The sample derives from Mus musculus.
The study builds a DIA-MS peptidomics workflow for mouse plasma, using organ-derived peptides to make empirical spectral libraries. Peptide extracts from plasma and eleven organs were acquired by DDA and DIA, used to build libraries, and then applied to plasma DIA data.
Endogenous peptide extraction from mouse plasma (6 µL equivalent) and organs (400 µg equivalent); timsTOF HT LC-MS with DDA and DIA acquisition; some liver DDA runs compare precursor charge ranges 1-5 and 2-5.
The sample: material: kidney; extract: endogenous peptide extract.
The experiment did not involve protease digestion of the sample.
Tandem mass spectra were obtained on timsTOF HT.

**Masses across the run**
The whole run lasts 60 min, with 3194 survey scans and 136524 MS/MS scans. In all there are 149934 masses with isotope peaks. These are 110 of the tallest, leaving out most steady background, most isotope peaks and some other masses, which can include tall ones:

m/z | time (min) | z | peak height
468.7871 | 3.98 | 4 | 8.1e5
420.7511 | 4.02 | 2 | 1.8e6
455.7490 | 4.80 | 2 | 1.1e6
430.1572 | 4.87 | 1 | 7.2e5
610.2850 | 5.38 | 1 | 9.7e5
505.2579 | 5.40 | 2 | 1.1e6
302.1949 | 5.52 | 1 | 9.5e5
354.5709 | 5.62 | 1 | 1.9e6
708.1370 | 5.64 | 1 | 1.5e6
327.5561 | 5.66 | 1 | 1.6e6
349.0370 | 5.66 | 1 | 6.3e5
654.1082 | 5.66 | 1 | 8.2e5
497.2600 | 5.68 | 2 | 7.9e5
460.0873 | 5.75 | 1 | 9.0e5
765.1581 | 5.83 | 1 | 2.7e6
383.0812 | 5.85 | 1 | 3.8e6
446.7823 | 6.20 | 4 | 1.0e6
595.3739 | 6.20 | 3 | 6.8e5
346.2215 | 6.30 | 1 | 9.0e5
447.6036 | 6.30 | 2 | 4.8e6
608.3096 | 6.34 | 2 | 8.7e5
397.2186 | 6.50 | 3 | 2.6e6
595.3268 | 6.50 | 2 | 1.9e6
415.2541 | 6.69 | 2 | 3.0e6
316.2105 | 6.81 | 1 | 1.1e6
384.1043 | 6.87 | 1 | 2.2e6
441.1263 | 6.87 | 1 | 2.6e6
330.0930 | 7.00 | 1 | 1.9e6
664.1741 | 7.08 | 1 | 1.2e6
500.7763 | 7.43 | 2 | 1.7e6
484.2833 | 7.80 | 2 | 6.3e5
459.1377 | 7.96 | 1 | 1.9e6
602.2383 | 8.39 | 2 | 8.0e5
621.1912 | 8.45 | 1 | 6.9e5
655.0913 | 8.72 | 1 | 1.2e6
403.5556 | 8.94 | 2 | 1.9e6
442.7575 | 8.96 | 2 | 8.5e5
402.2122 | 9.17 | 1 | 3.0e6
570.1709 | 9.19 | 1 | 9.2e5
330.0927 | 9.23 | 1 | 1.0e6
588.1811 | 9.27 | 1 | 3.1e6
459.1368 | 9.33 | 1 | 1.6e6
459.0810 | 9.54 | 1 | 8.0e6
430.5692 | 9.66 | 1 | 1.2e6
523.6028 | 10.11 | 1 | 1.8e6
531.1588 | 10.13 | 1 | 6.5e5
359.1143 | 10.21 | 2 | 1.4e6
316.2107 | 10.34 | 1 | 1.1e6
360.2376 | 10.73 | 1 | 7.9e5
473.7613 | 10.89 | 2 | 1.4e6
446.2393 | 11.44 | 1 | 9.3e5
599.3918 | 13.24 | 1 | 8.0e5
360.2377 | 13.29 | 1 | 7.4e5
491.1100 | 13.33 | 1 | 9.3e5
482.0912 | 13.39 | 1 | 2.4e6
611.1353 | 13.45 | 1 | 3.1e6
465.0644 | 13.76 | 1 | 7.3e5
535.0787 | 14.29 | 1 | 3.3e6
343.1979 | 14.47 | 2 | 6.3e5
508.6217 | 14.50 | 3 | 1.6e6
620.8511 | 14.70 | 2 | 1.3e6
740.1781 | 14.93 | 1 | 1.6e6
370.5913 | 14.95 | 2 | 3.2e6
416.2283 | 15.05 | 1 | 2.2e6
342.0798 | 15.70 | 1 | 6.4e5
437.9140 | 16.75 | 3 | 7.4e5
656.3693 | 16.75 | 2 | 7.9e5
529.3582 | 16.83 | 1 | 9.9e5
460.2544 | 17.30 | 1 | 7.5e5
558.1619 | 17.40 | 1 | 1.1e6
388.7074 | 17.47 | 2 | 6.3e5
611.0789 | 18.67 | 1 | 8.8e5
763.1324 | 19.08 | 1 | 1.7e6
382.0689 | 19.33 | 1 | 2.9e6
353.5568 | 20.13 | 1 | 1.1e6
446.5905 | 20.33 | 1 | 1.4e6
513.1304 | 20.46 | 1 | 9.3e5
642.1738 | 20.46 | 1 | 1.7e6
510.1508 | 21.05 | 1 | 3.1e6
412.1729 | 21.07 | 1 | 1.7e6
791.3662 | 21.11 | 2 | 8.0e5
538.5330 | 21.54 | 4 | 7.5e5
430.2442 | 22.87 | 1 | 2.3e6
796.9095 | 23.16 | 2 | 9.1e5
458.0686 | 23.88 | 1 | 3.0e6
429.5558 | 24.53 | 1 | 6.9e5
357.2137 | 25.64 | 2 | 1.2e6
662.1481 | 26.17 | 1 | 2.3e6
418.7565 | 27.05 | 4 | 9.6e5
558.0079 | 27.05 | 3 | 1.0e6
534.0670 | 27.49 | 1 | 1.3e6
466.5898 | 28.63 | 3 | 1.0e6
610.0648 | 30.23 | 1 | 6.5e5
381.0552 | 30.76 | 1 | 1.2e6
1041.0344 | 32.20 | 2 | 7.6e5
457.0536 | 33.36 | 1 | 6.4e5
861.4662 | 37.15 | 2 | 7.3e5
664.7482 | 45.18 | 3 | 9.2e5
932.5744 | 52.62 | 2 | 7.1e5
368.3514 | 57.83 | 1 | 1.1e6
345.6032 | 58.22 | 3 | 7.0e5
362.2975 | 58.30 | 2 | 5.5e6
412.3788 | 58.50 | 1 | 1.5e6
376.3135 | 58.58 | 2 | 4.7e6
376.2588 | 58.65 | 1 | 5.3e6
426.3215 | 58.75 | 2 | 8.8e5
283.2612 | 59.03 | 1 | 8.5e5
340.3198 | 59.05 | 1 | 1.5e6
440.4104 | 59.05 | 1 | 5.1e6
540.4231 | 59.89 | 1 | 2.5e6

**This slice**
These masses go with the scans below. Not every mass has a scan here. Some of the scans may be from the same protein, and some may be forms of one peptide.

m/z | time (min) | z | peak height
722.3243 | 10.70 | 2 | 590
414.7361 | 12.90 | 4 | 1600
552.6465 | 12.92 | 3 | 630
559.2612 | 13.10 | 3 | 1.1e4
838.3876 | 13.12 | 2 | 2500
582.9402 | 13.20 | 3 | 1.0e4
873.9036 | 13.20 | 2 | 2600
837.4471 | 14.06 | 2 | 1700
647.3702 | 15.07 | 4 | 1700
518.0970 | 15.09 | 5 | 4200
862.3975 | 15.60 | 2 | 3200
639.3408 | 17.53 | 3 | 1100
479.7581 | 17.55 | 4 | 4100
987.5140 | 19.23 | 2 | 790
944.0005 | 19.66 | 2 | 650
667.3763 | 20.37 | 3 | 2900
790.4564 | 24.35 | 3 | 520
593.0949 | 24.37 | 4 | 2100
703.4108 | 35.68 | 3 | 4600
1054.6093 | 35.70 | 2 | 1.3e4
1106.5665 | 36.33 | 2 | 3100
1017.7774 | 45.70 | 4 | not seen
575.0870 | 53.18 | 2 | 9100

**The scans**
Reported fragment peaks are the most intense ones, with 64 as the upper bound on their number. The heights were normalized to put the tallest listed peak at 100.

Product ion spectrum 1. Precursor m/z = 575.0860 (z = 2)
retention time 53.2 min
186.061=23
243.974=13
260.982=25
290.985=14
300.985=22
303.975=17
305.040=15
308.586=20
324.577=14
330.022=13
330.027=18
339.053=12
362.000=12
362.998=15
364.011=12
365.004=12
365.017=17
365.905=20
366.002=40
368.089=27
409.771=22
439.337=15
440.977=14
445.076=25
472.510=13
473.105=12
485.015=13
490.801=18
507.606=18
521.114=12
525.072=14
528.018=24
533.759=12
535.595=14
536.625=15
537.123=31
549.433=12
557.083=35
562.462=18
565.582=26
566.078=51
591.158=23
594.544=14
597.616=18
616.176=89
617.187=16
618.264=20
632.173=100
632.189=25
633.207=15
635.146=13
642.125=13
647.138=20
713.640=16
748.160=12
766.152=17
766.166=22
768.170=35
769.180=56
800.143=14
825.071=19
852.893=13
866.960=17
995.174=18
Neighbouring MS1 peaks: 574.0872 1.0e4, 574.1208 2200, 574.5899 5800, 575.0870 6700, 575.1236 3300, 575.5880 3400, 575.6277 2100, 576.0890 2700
Peak annotations: -
Shortlist: unidentified

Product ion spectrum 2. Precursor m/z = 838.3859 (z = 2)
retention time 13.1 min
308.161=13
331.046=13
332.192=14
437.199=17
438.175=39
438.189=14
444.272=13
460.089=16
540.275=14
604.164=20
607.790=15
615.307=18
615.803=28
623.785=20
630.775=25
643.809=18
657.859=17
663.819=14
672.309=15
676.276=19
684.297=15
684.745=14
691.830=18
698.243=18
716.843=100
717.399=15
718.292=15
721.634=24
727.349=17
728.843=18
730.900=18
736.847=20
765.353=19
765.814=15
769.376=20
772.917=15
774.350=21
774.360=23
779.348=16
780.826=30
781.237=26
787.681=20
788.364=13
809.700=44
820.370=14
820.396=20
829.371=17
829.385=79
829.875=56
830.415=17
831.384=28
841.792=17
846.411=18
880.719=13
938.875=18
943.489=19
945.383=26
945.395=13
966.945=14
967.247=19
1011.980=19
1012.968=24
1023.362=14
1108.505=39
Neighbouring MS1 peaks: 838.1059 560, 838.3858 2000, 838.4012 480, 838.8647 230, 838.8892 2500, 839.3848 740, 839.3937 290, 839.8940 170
Peak annotations: y12²⁺ 716.843, precursor-H2O²⁺ 829.385, precursor-NH3²⁺ 829.875, y9 1108.505, b12²⁺ 736.847, b13²⁺ 765.353, y7 846.411, y3 332.192, b8 945.395
Shortlist:
#1 ENPNLFDDRENKGQ [0.99]
Source protein: Proline-rich protein 15-like protein (Prr15l, Q8JZM2)

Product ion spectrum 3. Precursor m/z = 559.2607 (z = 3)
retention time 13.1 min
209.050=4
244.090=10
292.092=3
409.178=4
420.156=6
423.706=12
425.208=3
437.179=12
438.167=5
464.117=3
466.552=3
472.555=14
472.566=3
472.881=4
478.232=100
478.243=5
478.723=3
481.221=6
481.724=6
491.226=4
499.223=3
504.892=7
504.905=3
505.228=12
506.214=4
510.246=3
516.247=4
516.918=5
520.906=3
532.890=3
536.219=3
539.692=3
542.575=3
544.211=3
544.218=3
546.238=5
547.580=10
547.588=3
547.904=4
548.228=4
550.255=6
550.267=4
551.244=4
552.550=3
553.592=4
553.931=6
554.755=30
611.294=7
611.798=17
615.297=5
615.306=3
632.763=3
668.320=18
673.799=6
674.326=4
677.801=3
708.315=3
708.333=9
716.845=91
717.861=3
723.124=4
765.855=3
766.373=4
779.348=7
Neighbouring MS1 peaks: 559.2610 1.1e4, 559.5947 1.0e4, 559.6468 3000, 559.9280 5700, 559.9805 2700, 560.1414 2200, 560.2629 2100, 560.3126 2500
Peak annotations: y12³⁺ 478.232, y12²⁺ 716.845, y9²⁺ 554.755, y11²⁺ 668.320, b4-H2O 437.179, y7²⁺ 423.706, b2 244.090, y12-NH3²⁺ 708.333, y10²⁺ 611.294, y8²⁺ M+1 481.724, precursor-NH3³⁺ M+1 553.931, y8²⁺ 481.221, y9-NH3²⁺ 546.238, b4-NH3 438.167, precursor-NH3³⁺ 553.592, y13³⁺ 516.247, b9²⁺ 551.244, b5-H2O 550.267
Shortlist:
#1 ENPNLFDDRENKGQ [0.99]
Source protein: Proline-rich protein 15-like protein (Prr15l, Q8JZM2)

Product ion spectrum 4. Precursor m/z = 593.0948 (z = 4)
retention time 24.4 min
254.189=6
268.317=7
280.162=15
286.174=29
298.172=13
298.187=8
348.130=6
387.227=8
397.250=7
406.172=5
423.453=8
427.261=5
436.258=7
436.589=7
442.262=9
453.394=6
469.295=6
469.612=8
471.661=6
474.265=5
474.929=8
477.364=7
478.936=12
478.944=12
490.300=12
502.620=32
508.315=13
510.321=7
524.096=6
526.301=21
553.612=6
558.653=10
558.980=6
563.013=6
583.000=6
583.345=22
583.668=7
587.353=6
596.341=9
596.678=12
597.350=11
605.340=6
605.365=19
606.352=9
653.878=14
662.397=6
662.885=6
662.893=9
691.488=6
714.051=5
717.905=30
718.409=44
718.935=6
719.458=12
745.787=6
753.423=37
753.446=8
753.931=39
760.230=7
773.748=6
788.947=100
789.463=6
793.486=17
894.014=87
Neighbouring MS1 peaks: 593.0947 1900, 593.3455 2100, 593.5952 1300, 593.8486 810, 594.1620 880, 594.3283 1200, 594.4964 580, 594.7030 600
Peak annotations: b16²⁺ 788.947, b18²⁺ 894.014, b14²⁺ M+1 718.409, b15²⁺ M+1 753.931, b15²⁺ 753.423, b15³⁺ 502.620, b14²⁺ 717.905, y3 286.174, y6 583.345, b16³⁺ 526.301, int PIPVTP 605.365, y8 793.486, b13²⁺ 653.878, int PIPVT 508.315, b14³⁺ 478.944, b18³⁺ M+1 596.678, b17³⁺ 558.653, b18³⁺ 596.341, y4 387.227, b13³⁺ M+1 436.589, b13³⁺ 436.258, b12²⁺ 605.340, b6 587.353
Shortlist:
#1 ATKKSATKPQPAPQAAPIPVTPIG [0.90]
Source protein: Lipoma-preferred partner homolog (Lpp, Q8BFW7)

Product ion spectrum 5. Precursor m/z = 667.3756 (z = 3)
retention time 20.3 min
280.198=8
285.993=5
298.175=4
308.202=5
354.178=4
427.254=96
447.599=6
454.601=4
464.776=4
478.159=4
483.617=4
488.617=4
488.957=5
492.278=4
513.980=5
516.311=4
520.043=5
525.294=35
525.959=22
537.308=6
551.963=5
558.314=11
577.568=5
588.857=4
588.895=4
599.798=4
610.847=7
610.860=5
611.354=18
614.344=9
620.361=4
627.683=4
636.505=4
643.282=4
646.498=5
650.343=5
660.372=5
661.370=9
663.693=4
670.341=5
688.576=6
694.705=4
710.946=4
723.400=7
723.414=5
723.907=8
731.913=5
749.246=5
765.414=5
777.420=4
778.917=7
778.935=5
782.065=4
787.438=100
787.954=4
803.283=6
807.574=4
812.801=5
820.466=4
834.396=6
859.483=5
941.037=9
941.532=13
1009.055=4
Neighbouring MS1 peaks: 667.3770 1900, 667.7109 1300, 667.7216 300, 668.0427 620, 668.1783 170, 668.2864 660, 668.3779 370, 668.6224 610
Peak annotations: b14²⁺ 787.438, y4 427.254, y17-NH3²⁺ 941.532, b17²⁺ 941.037, precursor-H2O³⁺ 661.370, b13²⁺ M+1 723.907, b11²⁺ 610.847, b14-NH3²⁺ 778.917, b13²⁺ 723.400, y5-H2O 537.308, b8-H2O 859.483, b3 298.175, int PQQ 354.178
Shortlist:
#1 TPVTGHKRMVIPQQPPLT [0.85]
Source protein: Lipoma-preferred partner homolog (Lpp, Q8BFW7)

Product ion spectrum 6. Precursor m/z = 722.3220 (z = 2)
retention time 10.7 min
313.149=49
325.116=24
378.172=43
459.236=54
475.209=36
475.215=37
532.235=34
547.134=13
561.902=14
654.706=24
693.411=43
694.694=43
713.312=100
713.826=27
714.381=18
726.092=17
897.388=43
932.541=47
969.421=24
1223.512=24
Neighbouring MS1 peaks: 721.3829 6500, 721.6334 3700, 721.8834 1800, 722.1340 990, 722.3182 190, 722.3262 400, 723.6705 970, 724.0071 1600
Peak annotations: precursor-H2O²⁺ 713.312, b3 313.149, y5 475.215, y6 532.235, b9 969.421, b12-NH3 1223.512
Shortlist:
#1 QPSPHYMAGPSSGQ [0.90]
Source protein: Lipoma-preferred partner homolog (Lpp, Q8BFW7)

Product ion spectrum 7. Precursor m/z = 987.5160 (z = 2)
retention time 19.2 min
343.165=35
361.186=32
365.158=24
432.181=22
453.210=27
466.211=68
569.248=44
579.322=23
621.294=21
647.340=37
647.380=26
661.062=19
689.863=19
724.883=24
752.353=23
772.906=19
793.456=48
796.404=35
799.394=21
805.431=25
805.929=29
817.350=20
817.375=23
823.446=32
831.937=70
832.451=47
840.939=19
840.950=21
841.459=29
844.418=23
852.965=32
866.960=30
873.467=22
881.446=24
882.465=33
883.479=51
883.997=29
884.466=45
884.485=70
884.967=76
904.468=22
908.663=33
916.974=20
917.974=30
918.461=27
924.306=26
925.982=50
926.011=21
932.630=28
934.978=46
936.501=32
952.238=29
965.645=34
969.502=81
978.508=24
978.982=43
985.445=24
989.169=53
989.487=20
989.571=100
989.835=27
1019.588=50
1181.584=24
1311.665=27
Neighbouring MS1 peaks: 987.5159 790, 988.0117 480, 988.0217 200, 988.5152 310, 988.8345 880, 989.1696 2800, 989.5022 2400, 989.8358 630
Peak annotations: b9 989.571, b17²⁺ M+1 884.967, b16-H2O²⁺ 831.937, y5 466.211, b18-H2O²⁺ 925.982, b7 793.456, b16-NH3²⁺ 832.451, b18²⁺ 934.978, b17²⁺ 884.466, precursor-NH3²⁺ 978.982, b15²⁺ M+1 805.929, b16²⁺ M+1 841.459, b6-H2O 647.380, b15²⁺ 805.431, y12 1181.584, y10 985.445, precursor-H2O²⁺ 978.508, b8-NH3 873.467, b16²⁺ 840.950, y8 817.350
Shortlist:
#1 TLKPQPQPVPASYTTASTS [0.90]
Source protein: Lipoma-preferred partner homolog (Lpp, Q8BFW7)

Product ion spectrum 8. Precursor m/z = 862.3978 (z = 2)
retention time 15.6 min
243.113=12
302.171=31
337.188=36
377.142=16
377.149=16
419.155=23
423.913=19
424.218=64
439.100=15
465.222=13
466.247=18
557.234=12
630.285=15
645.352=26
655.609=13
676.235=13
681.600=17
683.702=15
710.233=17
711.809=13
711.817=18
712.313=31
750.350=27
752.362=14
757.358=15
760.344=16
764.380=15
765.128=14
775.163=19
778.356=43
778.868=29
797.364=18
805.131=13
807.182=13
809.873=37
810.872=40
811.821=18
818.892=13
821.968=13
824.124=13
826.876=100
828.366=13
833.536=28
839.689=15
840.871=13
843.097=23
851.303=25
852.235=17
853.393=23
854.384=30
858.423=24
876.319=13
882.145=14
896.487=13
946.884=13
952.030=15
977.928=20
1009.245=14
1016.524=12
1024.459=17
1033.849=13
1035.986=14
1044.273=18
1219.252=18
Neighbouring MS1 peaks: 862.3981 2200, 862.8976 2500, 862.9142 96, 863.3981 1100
Peak annotations: y16²⁺ 826.876, b5 424.218, y15²⁺ 778.356, b16²⁺ 809.873, b4 337.188, y3 302.171, b14²⁺ M+1 712.313, y7 750.350, precursor-H2O²⁺ 853.393, b14²⁺ 711.817, b15²⁺ 760.344, b13²⁺ 630.285
Shortlist:
#1 APPASGNQNHPGMYPVS [0.99]
Source protein: Lipoma-preferred partner homolog (Lpp, Q8BFW7)

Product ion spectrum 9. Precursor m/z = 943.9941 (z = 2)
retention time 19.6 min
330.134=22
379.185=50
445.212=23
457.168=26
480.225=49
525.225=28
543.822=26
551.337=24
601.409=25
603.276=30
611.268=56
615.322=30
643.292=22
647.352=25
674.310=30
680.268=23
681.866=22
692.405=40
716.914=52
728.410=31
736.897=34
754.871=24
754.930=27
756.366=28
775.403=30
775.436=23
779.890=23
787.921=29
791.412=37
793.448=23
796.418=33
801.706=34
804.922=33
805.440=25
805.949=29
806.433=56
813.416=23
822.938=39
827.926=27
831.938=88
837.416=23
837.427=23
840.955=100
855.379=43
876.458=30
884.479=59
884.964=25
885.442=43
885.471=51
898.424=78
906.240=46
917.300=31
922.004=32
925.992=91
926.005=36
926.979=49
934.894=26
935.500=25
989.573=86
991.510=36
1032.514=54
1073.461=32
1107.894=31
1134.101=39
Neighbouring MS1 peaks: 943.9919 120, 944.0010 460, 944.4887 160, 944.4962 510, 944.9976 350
Against scan 7, the neutral mass is about 87.04 Da lighter. Shared peaks include scan 7's b7, b9, b15²⁺, b16²⁺ and b17²⁺.
Peak annotations: b16²⁺ 840.955, b16-H2O²⁺ 831.938, b9 989.573, y9 898.424, b17²⁺ 884.479, y17-NH3²⁺ M+1 885.471, y4 379.185, y5 480.225, b15-H2O²⁺ 796.418, b15²⁺ M+1 805.949, y16-H2O²⁺ 827.926, b10²⁺ 543.822, y17-NH3²⁺ 884.964, int PQPQPV 647.352, b15²⁺ 805.440, precursor-NH3²⁺ 935.500, b7-H2O 775.436, b7 793.448, y6 643.292
Shortlist:
#1 TLKPQPQPVPASYTTAST [0.99]
Source protein: Lipoma-preferred partner homolog (Lpp, Q8BFW7)

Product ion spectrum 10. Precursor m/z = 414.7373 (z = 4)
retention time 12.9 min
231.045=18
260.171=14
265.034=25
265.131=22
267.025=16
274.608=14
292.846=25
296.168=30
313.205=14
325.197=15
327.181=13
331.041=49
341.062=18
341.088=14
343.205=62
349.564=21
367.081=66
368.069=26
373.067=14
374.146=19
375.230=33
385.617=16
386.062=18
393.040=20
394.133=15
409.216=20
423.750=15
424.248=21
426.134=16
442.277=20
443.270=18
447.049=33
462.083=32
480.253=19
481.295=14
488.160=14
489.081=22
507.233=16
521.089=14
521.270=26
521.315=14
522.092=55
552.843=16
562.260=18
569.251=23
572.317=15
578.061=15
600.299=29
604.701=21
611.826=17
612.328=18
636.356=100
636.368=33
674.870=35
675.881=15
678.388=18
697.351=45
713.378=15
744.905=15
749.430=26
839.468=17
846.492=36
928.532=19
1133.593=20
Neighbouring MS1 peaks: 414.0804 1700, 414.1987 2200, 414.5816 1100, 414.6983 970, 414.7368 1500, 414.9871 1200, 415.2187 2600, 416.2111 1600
Peak annotations: y6 636.356, y3 343.205, y8 846.492, y13²⁺ 674.870, int PKSTGE 600.299, y7 749.430, y4 442.277, y11 1133.593, y3-H2O 325.197, y8²⁺ 423.750
Shortlist:
#1 LPPKSTGEPLGHVPAR [0.90]
Source protein: Lipoma-preferred partner homolog (Lpp, Q8BFW7)

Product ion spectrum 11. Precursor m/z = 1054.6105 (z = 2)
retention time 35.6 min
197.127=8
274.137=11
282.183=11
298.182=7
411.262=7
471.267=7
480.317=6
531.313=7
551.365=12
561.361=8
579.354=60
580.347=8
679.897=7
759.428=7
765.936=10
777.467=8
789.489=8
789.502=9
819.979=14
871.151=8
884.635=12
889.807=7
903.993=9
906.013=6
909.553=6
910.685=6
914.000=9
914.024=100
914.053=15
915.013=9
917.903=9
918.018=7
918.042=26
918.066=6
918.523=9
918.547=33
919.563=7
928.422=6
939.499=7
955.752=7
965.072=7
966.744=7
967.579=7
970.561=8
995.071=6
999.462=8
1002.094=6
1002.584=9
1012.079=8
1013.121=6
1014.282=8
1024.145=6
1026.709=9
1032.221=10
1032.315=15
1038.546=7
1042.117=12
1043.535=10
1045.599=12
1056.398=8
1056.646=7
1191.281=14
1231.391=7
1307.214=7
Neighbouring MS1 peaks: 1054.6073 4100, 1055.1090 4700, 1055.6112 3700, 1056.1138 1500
Peak annotations: y18²⁺ 914.024, b6 579.354, b18²⁺ M+1 918.547, b18²⁺ 918.042, b16²⁺ 819.979, precursor-H2O²⁺ 1045.599, y3 274.137, b3 282.183, y19²⁺ 970.561, b8 789.489, int IPVT 411.262, b20²⁺ 1002.094
Shortlist:
#1 APIPVTPIGTLKPQPQPVPAS [0.90]
Source protein: Lipoma-preferred partner homolog (Lpp, Q8BFW7)

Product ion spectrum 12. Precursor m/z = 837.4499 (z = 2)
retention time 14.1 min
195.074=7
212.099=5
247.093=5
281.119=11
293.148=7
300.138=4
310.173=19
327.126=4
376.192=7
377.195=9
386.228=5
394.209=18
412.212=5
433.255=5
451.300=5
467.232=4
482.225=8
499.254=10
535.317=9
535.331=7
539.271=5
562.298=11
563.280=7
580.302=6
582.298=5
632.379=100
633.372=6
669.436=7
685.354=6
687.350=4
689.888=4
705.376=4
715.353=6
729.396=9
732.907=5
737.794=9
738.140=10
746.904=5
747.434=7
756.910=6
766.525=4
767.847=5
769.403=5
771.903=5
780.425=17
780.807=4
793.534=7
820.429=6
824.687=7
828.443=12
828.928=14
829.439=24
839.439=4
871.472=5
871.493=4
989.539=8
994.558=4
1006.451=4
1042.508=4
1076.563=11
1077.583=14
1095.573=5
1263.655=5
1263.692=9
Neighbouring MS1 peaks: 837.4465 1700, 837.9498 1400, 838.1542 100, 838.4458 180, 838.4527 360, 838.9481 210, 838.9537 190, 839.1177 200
Peak annotations: y5 632.379, y2 310.173, b4-H2O 394.209, y14²⁺ 780.425, precursor-NH3²⁺ 828.928, precursor-H2O²⁺ 828.443, b3-H2O 281.119, y9 1076.563, b5 499.254, y4 535.317, y8 989.539, b5-NH3 482.225, b2-NH3 195.074, y2-NH3 293.148, b6-H2O 580.302, b7 685.354, int PPKK 451.300, b2 212.099, b14²⁺ 746.904, b4 412.212, y14-NH3²⁺ 771.903, y7-NH3 871.472, b10 1042.508
Shortlist:
#1 NPSISVSTQQPPKKY [0.99]
Source protein: Lipoma-preferred partner homolog (Lpp, Q8BFW7)

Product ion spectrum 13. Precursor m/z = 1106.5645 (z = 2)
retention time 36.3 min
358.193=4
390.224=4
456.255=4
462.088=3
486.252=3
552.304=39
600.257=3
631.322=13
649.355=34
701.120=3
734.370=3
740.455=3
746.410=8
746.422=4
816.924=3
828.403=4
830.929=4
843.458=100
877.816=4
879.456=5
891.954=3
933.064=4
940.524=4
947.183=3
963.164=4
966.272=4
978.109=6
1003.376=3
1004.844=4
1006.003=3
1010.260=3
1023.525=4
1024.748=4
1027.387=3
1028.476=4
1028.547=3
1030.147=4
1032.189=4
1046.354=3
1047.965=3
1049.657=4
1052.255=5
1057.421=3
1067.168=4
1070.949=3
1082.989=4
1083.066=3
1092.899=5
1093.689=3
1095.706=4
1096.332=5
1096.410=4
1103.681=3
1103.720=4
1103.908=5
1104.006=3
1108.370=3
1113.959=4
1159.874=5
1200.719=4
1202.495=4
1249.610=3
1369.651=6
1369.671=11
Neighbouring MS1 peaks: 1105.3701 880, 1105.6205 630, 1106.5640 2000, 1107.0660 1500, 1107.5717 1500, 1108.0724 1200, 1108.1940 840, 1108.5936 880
Peak annotations: y8 843.458, y5 552.304, y6 649.355, b5 631.322, b13 1369.671, y7 746.410, b17²⁺ 879.456, y3 358.193, b16²⁺ 830.929, b10 1028.476
Shortlist:
#1 NPYKQPGGEGDLLPPPPPPLE [0.90]
Source protein: Lipoma-preferred partner homolog (Lpp, Q8BFW7)

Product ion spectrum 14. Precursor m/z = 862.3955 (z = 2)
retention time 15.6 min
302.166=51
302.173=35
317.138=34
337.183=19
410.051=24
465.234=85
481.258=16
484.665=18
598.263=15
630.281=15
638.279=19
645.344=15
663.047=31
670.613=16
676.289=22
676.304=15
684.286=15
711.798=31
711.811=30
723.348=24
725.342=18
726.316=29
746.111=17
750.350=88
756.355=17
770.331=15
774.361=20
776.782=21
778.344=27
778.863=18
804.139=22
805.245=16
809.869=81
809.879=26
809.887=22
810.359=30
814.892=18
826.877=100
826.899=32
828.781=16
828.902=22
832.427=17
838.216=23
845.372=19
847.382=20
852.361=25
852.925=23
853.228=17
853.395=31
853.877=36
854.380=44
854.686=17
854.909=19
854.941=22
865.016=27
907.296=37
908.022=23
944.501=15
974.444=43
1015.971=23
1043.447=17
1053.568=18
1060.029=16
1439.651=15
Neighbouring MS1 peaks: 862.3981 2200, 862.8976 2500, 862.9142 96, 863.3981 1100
Same precursor as scan 8 and at about the same time. The peaks in common include that scan's b4, b13²⁺, b14²⁺, b16²⁺, y3, y7, y15²⁺ and y16²⁺.
Peak annotations: y16²⁺ 826.877, y7 750.350, y4 465.234, precursor-NH3²⁺ M+1 854.380, b10 974.444, precursor-NH3²⁺ 853.877, y3 302.173, precursor-H2O²⁺ 853.395, b14²⁺ 711.811, y15²⁺ 778.344, b16²⁺ 809.879, b8 723.348, b4 337.183, b13²⁺ 630.281
Shortlist:
#1 APPASGNQNHPGMYPVS [0.99]
Source protein: Lipoma-preferred partner homolog (Lpp, Q8BFW7)

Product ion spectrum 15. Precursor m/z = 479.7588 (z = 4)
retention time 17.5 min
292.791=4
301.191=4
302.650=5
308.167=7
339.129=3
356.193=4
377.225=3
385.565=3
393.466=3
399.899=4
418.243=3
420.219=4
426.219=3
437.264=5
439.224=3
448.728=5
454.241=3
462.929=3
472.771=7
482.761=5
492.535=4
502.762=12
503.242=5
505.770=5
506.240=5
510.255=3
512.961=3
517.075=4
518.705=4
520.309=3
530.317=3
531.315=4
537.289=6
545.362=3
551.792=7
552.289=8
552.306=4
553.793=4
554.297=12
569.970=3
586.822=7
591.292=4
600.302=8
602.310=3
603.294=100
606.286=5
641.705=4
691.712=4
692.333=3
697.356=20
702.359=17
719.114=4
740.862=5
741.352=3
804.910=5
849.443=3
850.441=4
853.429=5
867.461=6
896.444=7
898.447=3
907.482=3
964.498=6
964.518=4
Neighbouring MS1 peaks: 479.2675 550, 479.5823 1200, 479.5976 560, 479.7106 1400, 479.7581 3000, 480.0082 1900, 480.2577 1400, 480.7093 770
Against scan 10, the neutral mass is about 260.09 Da heavier. Moved by the same mass, divided by the ion's charge: that scan's y3 to 603.294 (y5 here), y4 to 702.359 (y6 here), y6 to 896.444 (y8 here), y8²⁺ to 553.793 (y10²⁺ here), y13²⁺ to 804.910 (y15²⁺ here).
Peak annotations: y5 603.294, y13²⁺ 697.356, y6 702.359, int PKSTGE 600.302, y8 896.444, y15²⁺ 804.910, y4 506.240, y8²⁺ 448.728, y14²⁺ 740.862, y16²⁺ 853.429, y10²⁺ 553.793, y7²⁺ 420.219, b9 907.482, b9²⁺ 454.241
Shortlist:
#1 LPPKSTGEPLGHVPARME [0.99]
Source protein: Lipoma-preferred partner homolog (Lpp, Q8BFW7)

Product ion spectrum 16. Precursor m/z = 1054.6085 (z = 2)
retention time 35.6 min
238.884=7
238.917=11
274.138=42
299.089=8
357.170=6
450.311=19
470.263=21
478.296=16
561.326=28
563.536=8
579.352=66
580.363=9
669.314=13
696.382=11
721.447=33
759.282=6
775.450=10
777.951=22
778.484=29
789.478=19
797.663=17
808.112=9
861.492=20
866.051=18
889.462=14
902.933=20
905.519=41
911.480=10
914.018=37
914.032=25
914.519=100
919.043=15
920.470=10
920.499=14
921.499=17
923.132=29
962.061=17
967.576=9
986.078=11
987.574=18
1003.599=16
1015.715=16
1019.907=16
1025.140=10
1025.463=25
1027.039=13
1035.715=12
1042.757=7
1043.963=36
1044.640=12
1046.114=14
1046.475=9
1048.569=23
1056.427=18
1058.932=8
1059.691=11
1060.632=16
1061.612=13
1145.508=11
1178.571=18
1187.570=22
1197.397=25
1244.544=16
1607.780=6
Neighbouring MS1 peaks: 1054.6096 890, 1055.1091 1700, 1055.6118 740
The same precursor as scan 11 and at about the same time. Shared peaks include scan 11's b6, b8, y3 and y18²⁺.
Peak annotations: b6 579.352, y3 274.138, y18²⁺ 914.018, b6-H2O 561.326, y10 1048.569, y5 470.263, b8 789.478, y19-NH3²⁺ 962.061, b11 1060.632, b5 478.296, y9 920.470
Shortlist:
#1 APIPVTPIGTLKPQPQPVPAS [0.90]
Source protein: Lipoma-preferred partner homolog (Lpp, Q8BFW7)

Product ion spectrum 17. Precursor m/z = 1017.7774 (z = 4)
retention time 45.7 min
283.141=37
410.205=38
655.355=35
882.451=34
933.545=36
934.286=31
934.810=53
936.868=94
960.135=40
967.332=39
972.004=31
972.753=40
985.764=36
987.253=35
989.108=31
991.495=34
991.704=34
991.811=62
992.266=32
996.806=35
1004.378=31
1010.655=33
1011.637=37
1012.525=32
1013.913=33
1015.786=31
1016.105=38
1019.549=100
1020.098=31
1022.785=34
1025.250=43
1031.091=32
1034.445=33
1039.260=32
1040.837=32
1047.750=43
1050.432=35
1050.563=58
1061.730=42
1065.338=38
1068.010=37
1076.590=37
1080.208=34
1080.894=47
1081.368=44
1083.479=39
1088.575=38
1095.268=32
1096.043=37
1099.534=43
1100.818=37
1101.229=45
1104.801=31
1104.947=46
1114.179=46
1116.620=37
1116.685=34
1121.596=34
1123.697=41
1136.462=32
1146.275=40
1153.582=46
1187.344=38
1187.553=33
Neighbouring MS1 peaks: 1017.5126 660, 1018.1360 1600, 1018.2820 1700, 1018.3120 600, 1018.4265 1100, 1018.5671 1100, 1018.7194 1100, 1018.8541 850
Peak annotations: -
Shortlist: unknown

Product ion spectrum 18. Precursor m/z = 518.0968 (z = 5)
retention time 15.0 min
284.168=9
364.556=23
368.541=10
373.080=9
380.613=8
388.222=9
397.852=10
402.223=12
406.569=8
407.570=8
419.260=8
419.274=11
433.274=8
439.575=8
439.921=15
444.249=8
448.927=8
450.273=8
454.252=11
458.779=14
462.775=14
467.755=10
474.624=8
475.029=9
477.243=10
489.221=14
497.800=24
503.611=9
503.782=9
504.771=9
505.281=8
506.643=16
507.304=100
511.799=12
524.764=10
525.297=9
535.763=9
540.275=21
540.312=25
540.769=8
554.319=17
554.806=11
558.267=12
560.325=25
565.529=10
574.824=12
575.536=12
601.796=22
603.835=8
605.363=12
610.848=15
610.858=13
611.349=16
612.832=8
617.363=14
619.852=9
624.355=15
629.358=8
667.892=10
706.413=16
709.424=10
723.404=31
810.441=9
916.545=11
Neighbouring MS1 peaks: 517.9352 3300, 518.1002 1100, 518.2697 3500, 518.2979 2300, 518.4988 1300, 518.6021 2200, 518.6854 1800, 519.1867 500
Peak annotations: y10²⁺ 507.304, b13²⁺ 723.404, b10²⁺ 554.319, b11²⁺ M+1 611.349, y7 706.413, b12³⁺ 439.921, b11²⁺ 610.848, y9²⁺ 458.779, y6 605.363, y9 916.545, b9²⁺ 504.771, b14³⁺ 525.297, y4 433.274, b11³⁺ 407.570
Shortlist:
#1 TPVTGHKRMVIPQQPPLTATKKSA [0.90]
Source protein: Lipoma-preferred partner homolog (Lpp, Q8BFW7)

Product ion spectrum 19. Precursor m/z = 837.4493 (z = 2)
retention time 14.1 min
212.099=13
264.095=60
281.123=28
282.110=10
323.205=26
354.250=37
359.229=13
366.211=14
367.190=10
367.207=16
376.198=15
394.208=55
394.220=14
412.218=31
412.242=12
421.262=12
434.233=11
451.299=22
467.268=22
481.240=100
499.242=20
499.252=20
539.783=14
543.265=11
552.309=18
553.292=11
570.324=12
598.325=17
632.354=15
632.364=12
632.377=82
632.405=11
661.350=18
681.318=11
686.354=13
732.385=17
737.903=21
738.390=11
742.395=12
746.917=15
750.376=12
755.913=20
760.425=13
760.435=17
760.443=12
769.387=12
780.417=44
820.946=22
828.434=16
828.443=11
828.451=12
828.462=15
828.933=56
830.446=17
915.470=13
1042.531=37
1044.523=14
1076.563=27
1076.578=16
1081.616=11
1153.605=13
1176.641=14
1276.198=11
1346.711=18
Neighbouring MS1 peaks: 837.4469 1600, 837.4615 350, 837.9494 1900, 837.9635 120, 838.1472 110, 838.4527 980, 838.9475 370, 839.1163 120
The same precursor as scan 12 and at about the same time. Shared peaks include scan 12's b2, b4, b5, b10, b14²⁺, y5, y9 and y14²⁺.
Peak annotations: b5-H2O 481.240, y5 632.377, precursor-NH3²⁺ 828.933, b4-H2O 394.208, y14²⁺ 780.417, int PKK 354.250, b10 1042.531, b4 412.218, b3-H2O 281.123, b14-H2O²⁺ 737.903, b5 499.252, b13-H2O 1346.711, b6 598.325, y6 760.435, y9 1076.578, b14²⁺ 746.917, b2 212.099, a6 570.324, b8-NH3 769.387, b14-NH3²⁺ 738.390, precursor-H2O²⁺ 828.443, b3-NH3 282.110
Shortlist:
#1 NPSISVSTQQPPKKY [0.99]
Source protein: Lipoma-preferred partner homolog (Lpp, Q8BFW7)

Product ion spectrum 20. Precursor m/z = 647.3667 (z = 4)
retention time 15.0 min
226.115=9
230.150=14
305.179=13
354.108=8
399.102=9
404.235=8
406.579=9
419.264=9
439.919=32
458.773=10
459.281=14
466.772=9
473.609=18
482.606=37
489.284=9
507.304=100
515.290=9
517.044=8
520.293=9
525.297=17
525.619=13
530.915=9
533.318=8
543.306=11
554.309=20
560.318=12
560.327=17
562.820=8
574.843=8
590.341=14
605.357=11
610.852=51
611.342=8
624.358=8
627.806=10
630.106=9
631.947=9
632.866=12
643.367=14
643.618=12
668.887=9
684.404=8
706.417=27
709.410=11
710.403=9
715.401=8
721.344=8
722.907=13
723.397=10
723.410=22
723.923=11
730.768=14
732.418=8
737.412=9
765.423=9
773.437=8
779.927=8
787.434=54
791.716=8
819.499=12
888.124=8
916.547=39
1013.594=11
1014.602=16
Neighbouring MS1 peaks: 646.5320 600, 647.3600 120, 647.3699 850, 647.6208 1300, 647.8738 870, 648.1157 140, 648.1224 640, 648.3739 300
The same neutral mass as scan 18, in a different charge state and at about the same time. Shared peaks include scan 18's b12³⁺, b13²⁺, b14³⁺, y6, y7, y9, y9²⁺ and y10²⁺.
Peak annotations: y10²⁺ 507.304, b14²⁺ 787.434, b11²⁺ 610.852, y9 916.547, b13³⁺ 482.606, b12³⁺ 439.919, y7 706.417, b13²⁺ 723.410, b10²⁺ 554.309, b14³⁺ 525.297, int TK 230.150, y3 305.179, y8 819.499, y6 605.357, y10 1013.594, y9²⁺ 458.773, y11-NH3²⁺ 562.820
Shortlist:
#1 TPVTGHKRMVIPQQPPLTATKKSA [0.90]
Source protein: Lipoma-preferred partner homolog (Lpp, Q8BFW7)

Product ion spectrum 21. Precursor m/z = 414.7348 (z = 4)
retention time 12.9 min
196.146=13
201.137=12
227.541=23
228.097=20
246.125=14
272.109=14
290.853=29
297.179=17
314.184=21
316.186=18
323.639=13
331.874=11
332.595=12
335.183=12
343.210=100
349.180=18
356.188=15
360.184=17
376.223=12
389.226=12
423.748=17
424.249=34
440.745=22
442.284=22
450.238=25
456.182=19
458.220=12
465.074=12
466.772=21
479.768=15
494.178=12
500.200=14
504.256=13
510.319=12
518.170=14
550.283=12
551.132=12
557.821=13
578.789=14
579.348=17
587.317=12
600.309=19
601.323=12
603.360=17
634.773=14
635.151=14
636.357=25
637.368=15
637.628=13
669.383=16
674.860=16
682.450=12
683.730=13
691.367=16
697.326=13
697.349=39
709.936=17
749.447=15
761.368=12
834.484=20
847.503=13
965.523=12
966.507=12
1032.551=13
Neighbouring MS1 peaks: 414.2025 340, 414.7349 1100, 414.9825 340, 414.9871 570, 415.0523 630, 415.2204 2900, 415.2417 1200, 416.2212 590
The same precursor as scan 10 and at about the same time. Shared peaks include scan 10's y3, y4, y6, y7, y8²⁺ and y13²⁺.
Peak annotations: y3 343.210, y6 636.357, y4 442.284, y8²⁺ 423.748, y13²⁺ 674.860, y9-NH3²⁺ 479.768, y7 749.447, y10 1032.551
Shortlist:
#1 LPPKSTGEPLGHVPAR [0.90]
Source protein: Lipoma-preferred partner homolog (Lpp, Q8BFW7)

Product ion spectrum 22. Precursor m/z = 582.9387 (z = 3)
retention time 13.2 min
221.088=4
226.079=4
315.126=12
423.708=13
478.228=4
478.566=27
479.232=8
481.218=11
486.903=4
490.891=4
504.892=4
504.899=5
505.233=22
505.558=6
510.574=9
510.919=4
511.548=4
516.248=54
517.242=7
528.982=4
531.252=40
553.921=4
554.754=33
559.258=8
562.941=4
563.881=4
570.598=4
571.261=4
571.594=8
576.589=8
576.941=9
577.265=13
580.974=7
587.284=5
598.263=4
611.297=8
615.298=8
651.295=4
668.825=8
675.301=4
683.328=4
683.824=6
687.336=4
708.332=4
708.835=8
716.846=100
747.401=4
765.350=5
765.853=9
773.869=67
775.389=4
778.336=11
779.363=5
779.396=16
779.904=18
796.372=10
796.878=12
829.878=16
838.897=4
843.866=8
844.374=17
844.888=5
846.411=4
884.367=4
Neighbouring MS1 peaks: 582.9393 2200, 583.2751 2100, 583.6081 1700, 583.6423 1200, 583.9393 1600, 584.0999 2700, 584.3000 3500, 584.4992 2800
Against scan 3, this peptide measures about 71.03 Da heavier. The peaks in common include scan 3's y7²⁺, y8²⁺, y9²⁺, y10²⁺, y12²⁺ and y13³⁺. Shifted by that mass: scan 3's b2 to 315.126 (b3 here).
Peak annotations: y12²⁺ 716.846, y13²⁺ 773.869, y13³⁺ 516.248, y9²⁺ 554.754, y14-NH3²⁺ 829.878, precursor-NH3³⁺ 577.265, y7²⁺ 423.708, b3 315.126, y8²⁺ 481.218, precursor-H2O³⁺ 576.941, y14³⁺ 559.258, y10²⁺ 611.297, int PNLFD 587.284, y13-NH3²⁺ 765.350, y12-NH3²⁺ 708.332, b11²⁺ 651.295, y7 846.411, b8-NH3 884.367
Shortlist:
#1 AENPNLFDDRENKGQ [0.99]
Source protein: Proline-rich protein 15-like protein (Prr15l, Q8JZM2)

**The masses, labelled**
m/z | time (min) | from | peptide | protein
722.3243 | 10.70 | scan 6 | QPSPHYMAGPSSGQ | Lpp
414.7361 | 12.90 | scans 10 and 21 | LPPKSTGEPLGHVPAR | Lpp
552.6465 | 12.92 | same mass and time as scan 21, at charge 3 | LPPKSTGEPLGHVPAR | Lpp
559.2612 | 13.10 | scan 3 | ENPNLFDDRENKGQ | Prr15l
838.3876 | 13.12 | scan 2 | ENPNLFDDRENKGQ | Prr15l
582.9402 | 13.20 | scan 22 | AENPNLFDDRENKGQ | Prr15l
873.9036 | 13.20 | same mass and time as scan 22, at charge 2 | AENPNLFDDRENKGQ | Prr15l
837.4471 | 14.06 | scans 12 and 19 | NPSISVSTQQPPKKY | Lpp
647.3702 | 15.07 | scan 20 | TPVTGHKRMVIPQQPPLTATKKSA | Lpp
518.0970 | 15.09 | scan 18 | TPVTGHKRMVIPQQPPLTATKKSA | Lpp
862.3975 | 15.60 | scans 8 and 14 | APPASGNQNHPGMYPVS | Lpp
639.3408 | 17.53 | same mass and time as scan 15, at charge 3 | LPPKSTGEPLGHVPARME | Lpp
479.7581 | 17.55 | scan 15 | LPPKSTGEPLGHVPARME | Lpp
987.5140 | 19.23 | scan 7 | TLKPQPQPVPASYTTASTS | Lpp
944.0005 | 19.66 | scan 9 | TLKPQPQPVPASYTTAST | Lpp
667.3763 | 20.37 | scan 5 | TPVTGHKRMVIPQQPPLT | Lpp
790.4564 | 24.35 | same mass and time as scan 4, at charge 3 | ATKKSATKPQPAPQAAPIPVTPIG | Lpp
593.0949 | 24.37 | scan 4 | ATKKSATKPQPAPQAAPIPVTPIG | Lpp
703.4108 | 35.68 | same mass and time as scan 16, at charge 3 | APIPVTPIGTLKPQPQPVPAS | Lpp
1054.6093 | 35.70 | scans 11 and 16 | APIPVTPIGTLKPQPQPVPAS | Lpp
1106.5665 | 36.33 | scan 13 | NPYKQPGGEGDLLPPPPPPLE | Lpp
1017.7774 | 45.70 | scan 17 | unassigned | -
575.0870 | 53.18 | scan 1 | unassigned | -

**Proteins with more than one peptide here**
- Scans 2, 3 and 22: 2 peptides of Proline-rich protein 15-like protein (Prr15l, Q8JZM2). These scans cover residues 86-100 of its 100 residues.
- Scans 4, 5, 6, 7, 8, 9, 10, 11, 12, 13, 14, 15, 16, 18, 19, 20 and 21: 12 peptides of Lipoma-preferred partner homolog (Lpp, Q8BFW7). These scans cover residues 7-24, 31-45, 56-76, 157-217, 230-243 and 334-350 of its 613 residues.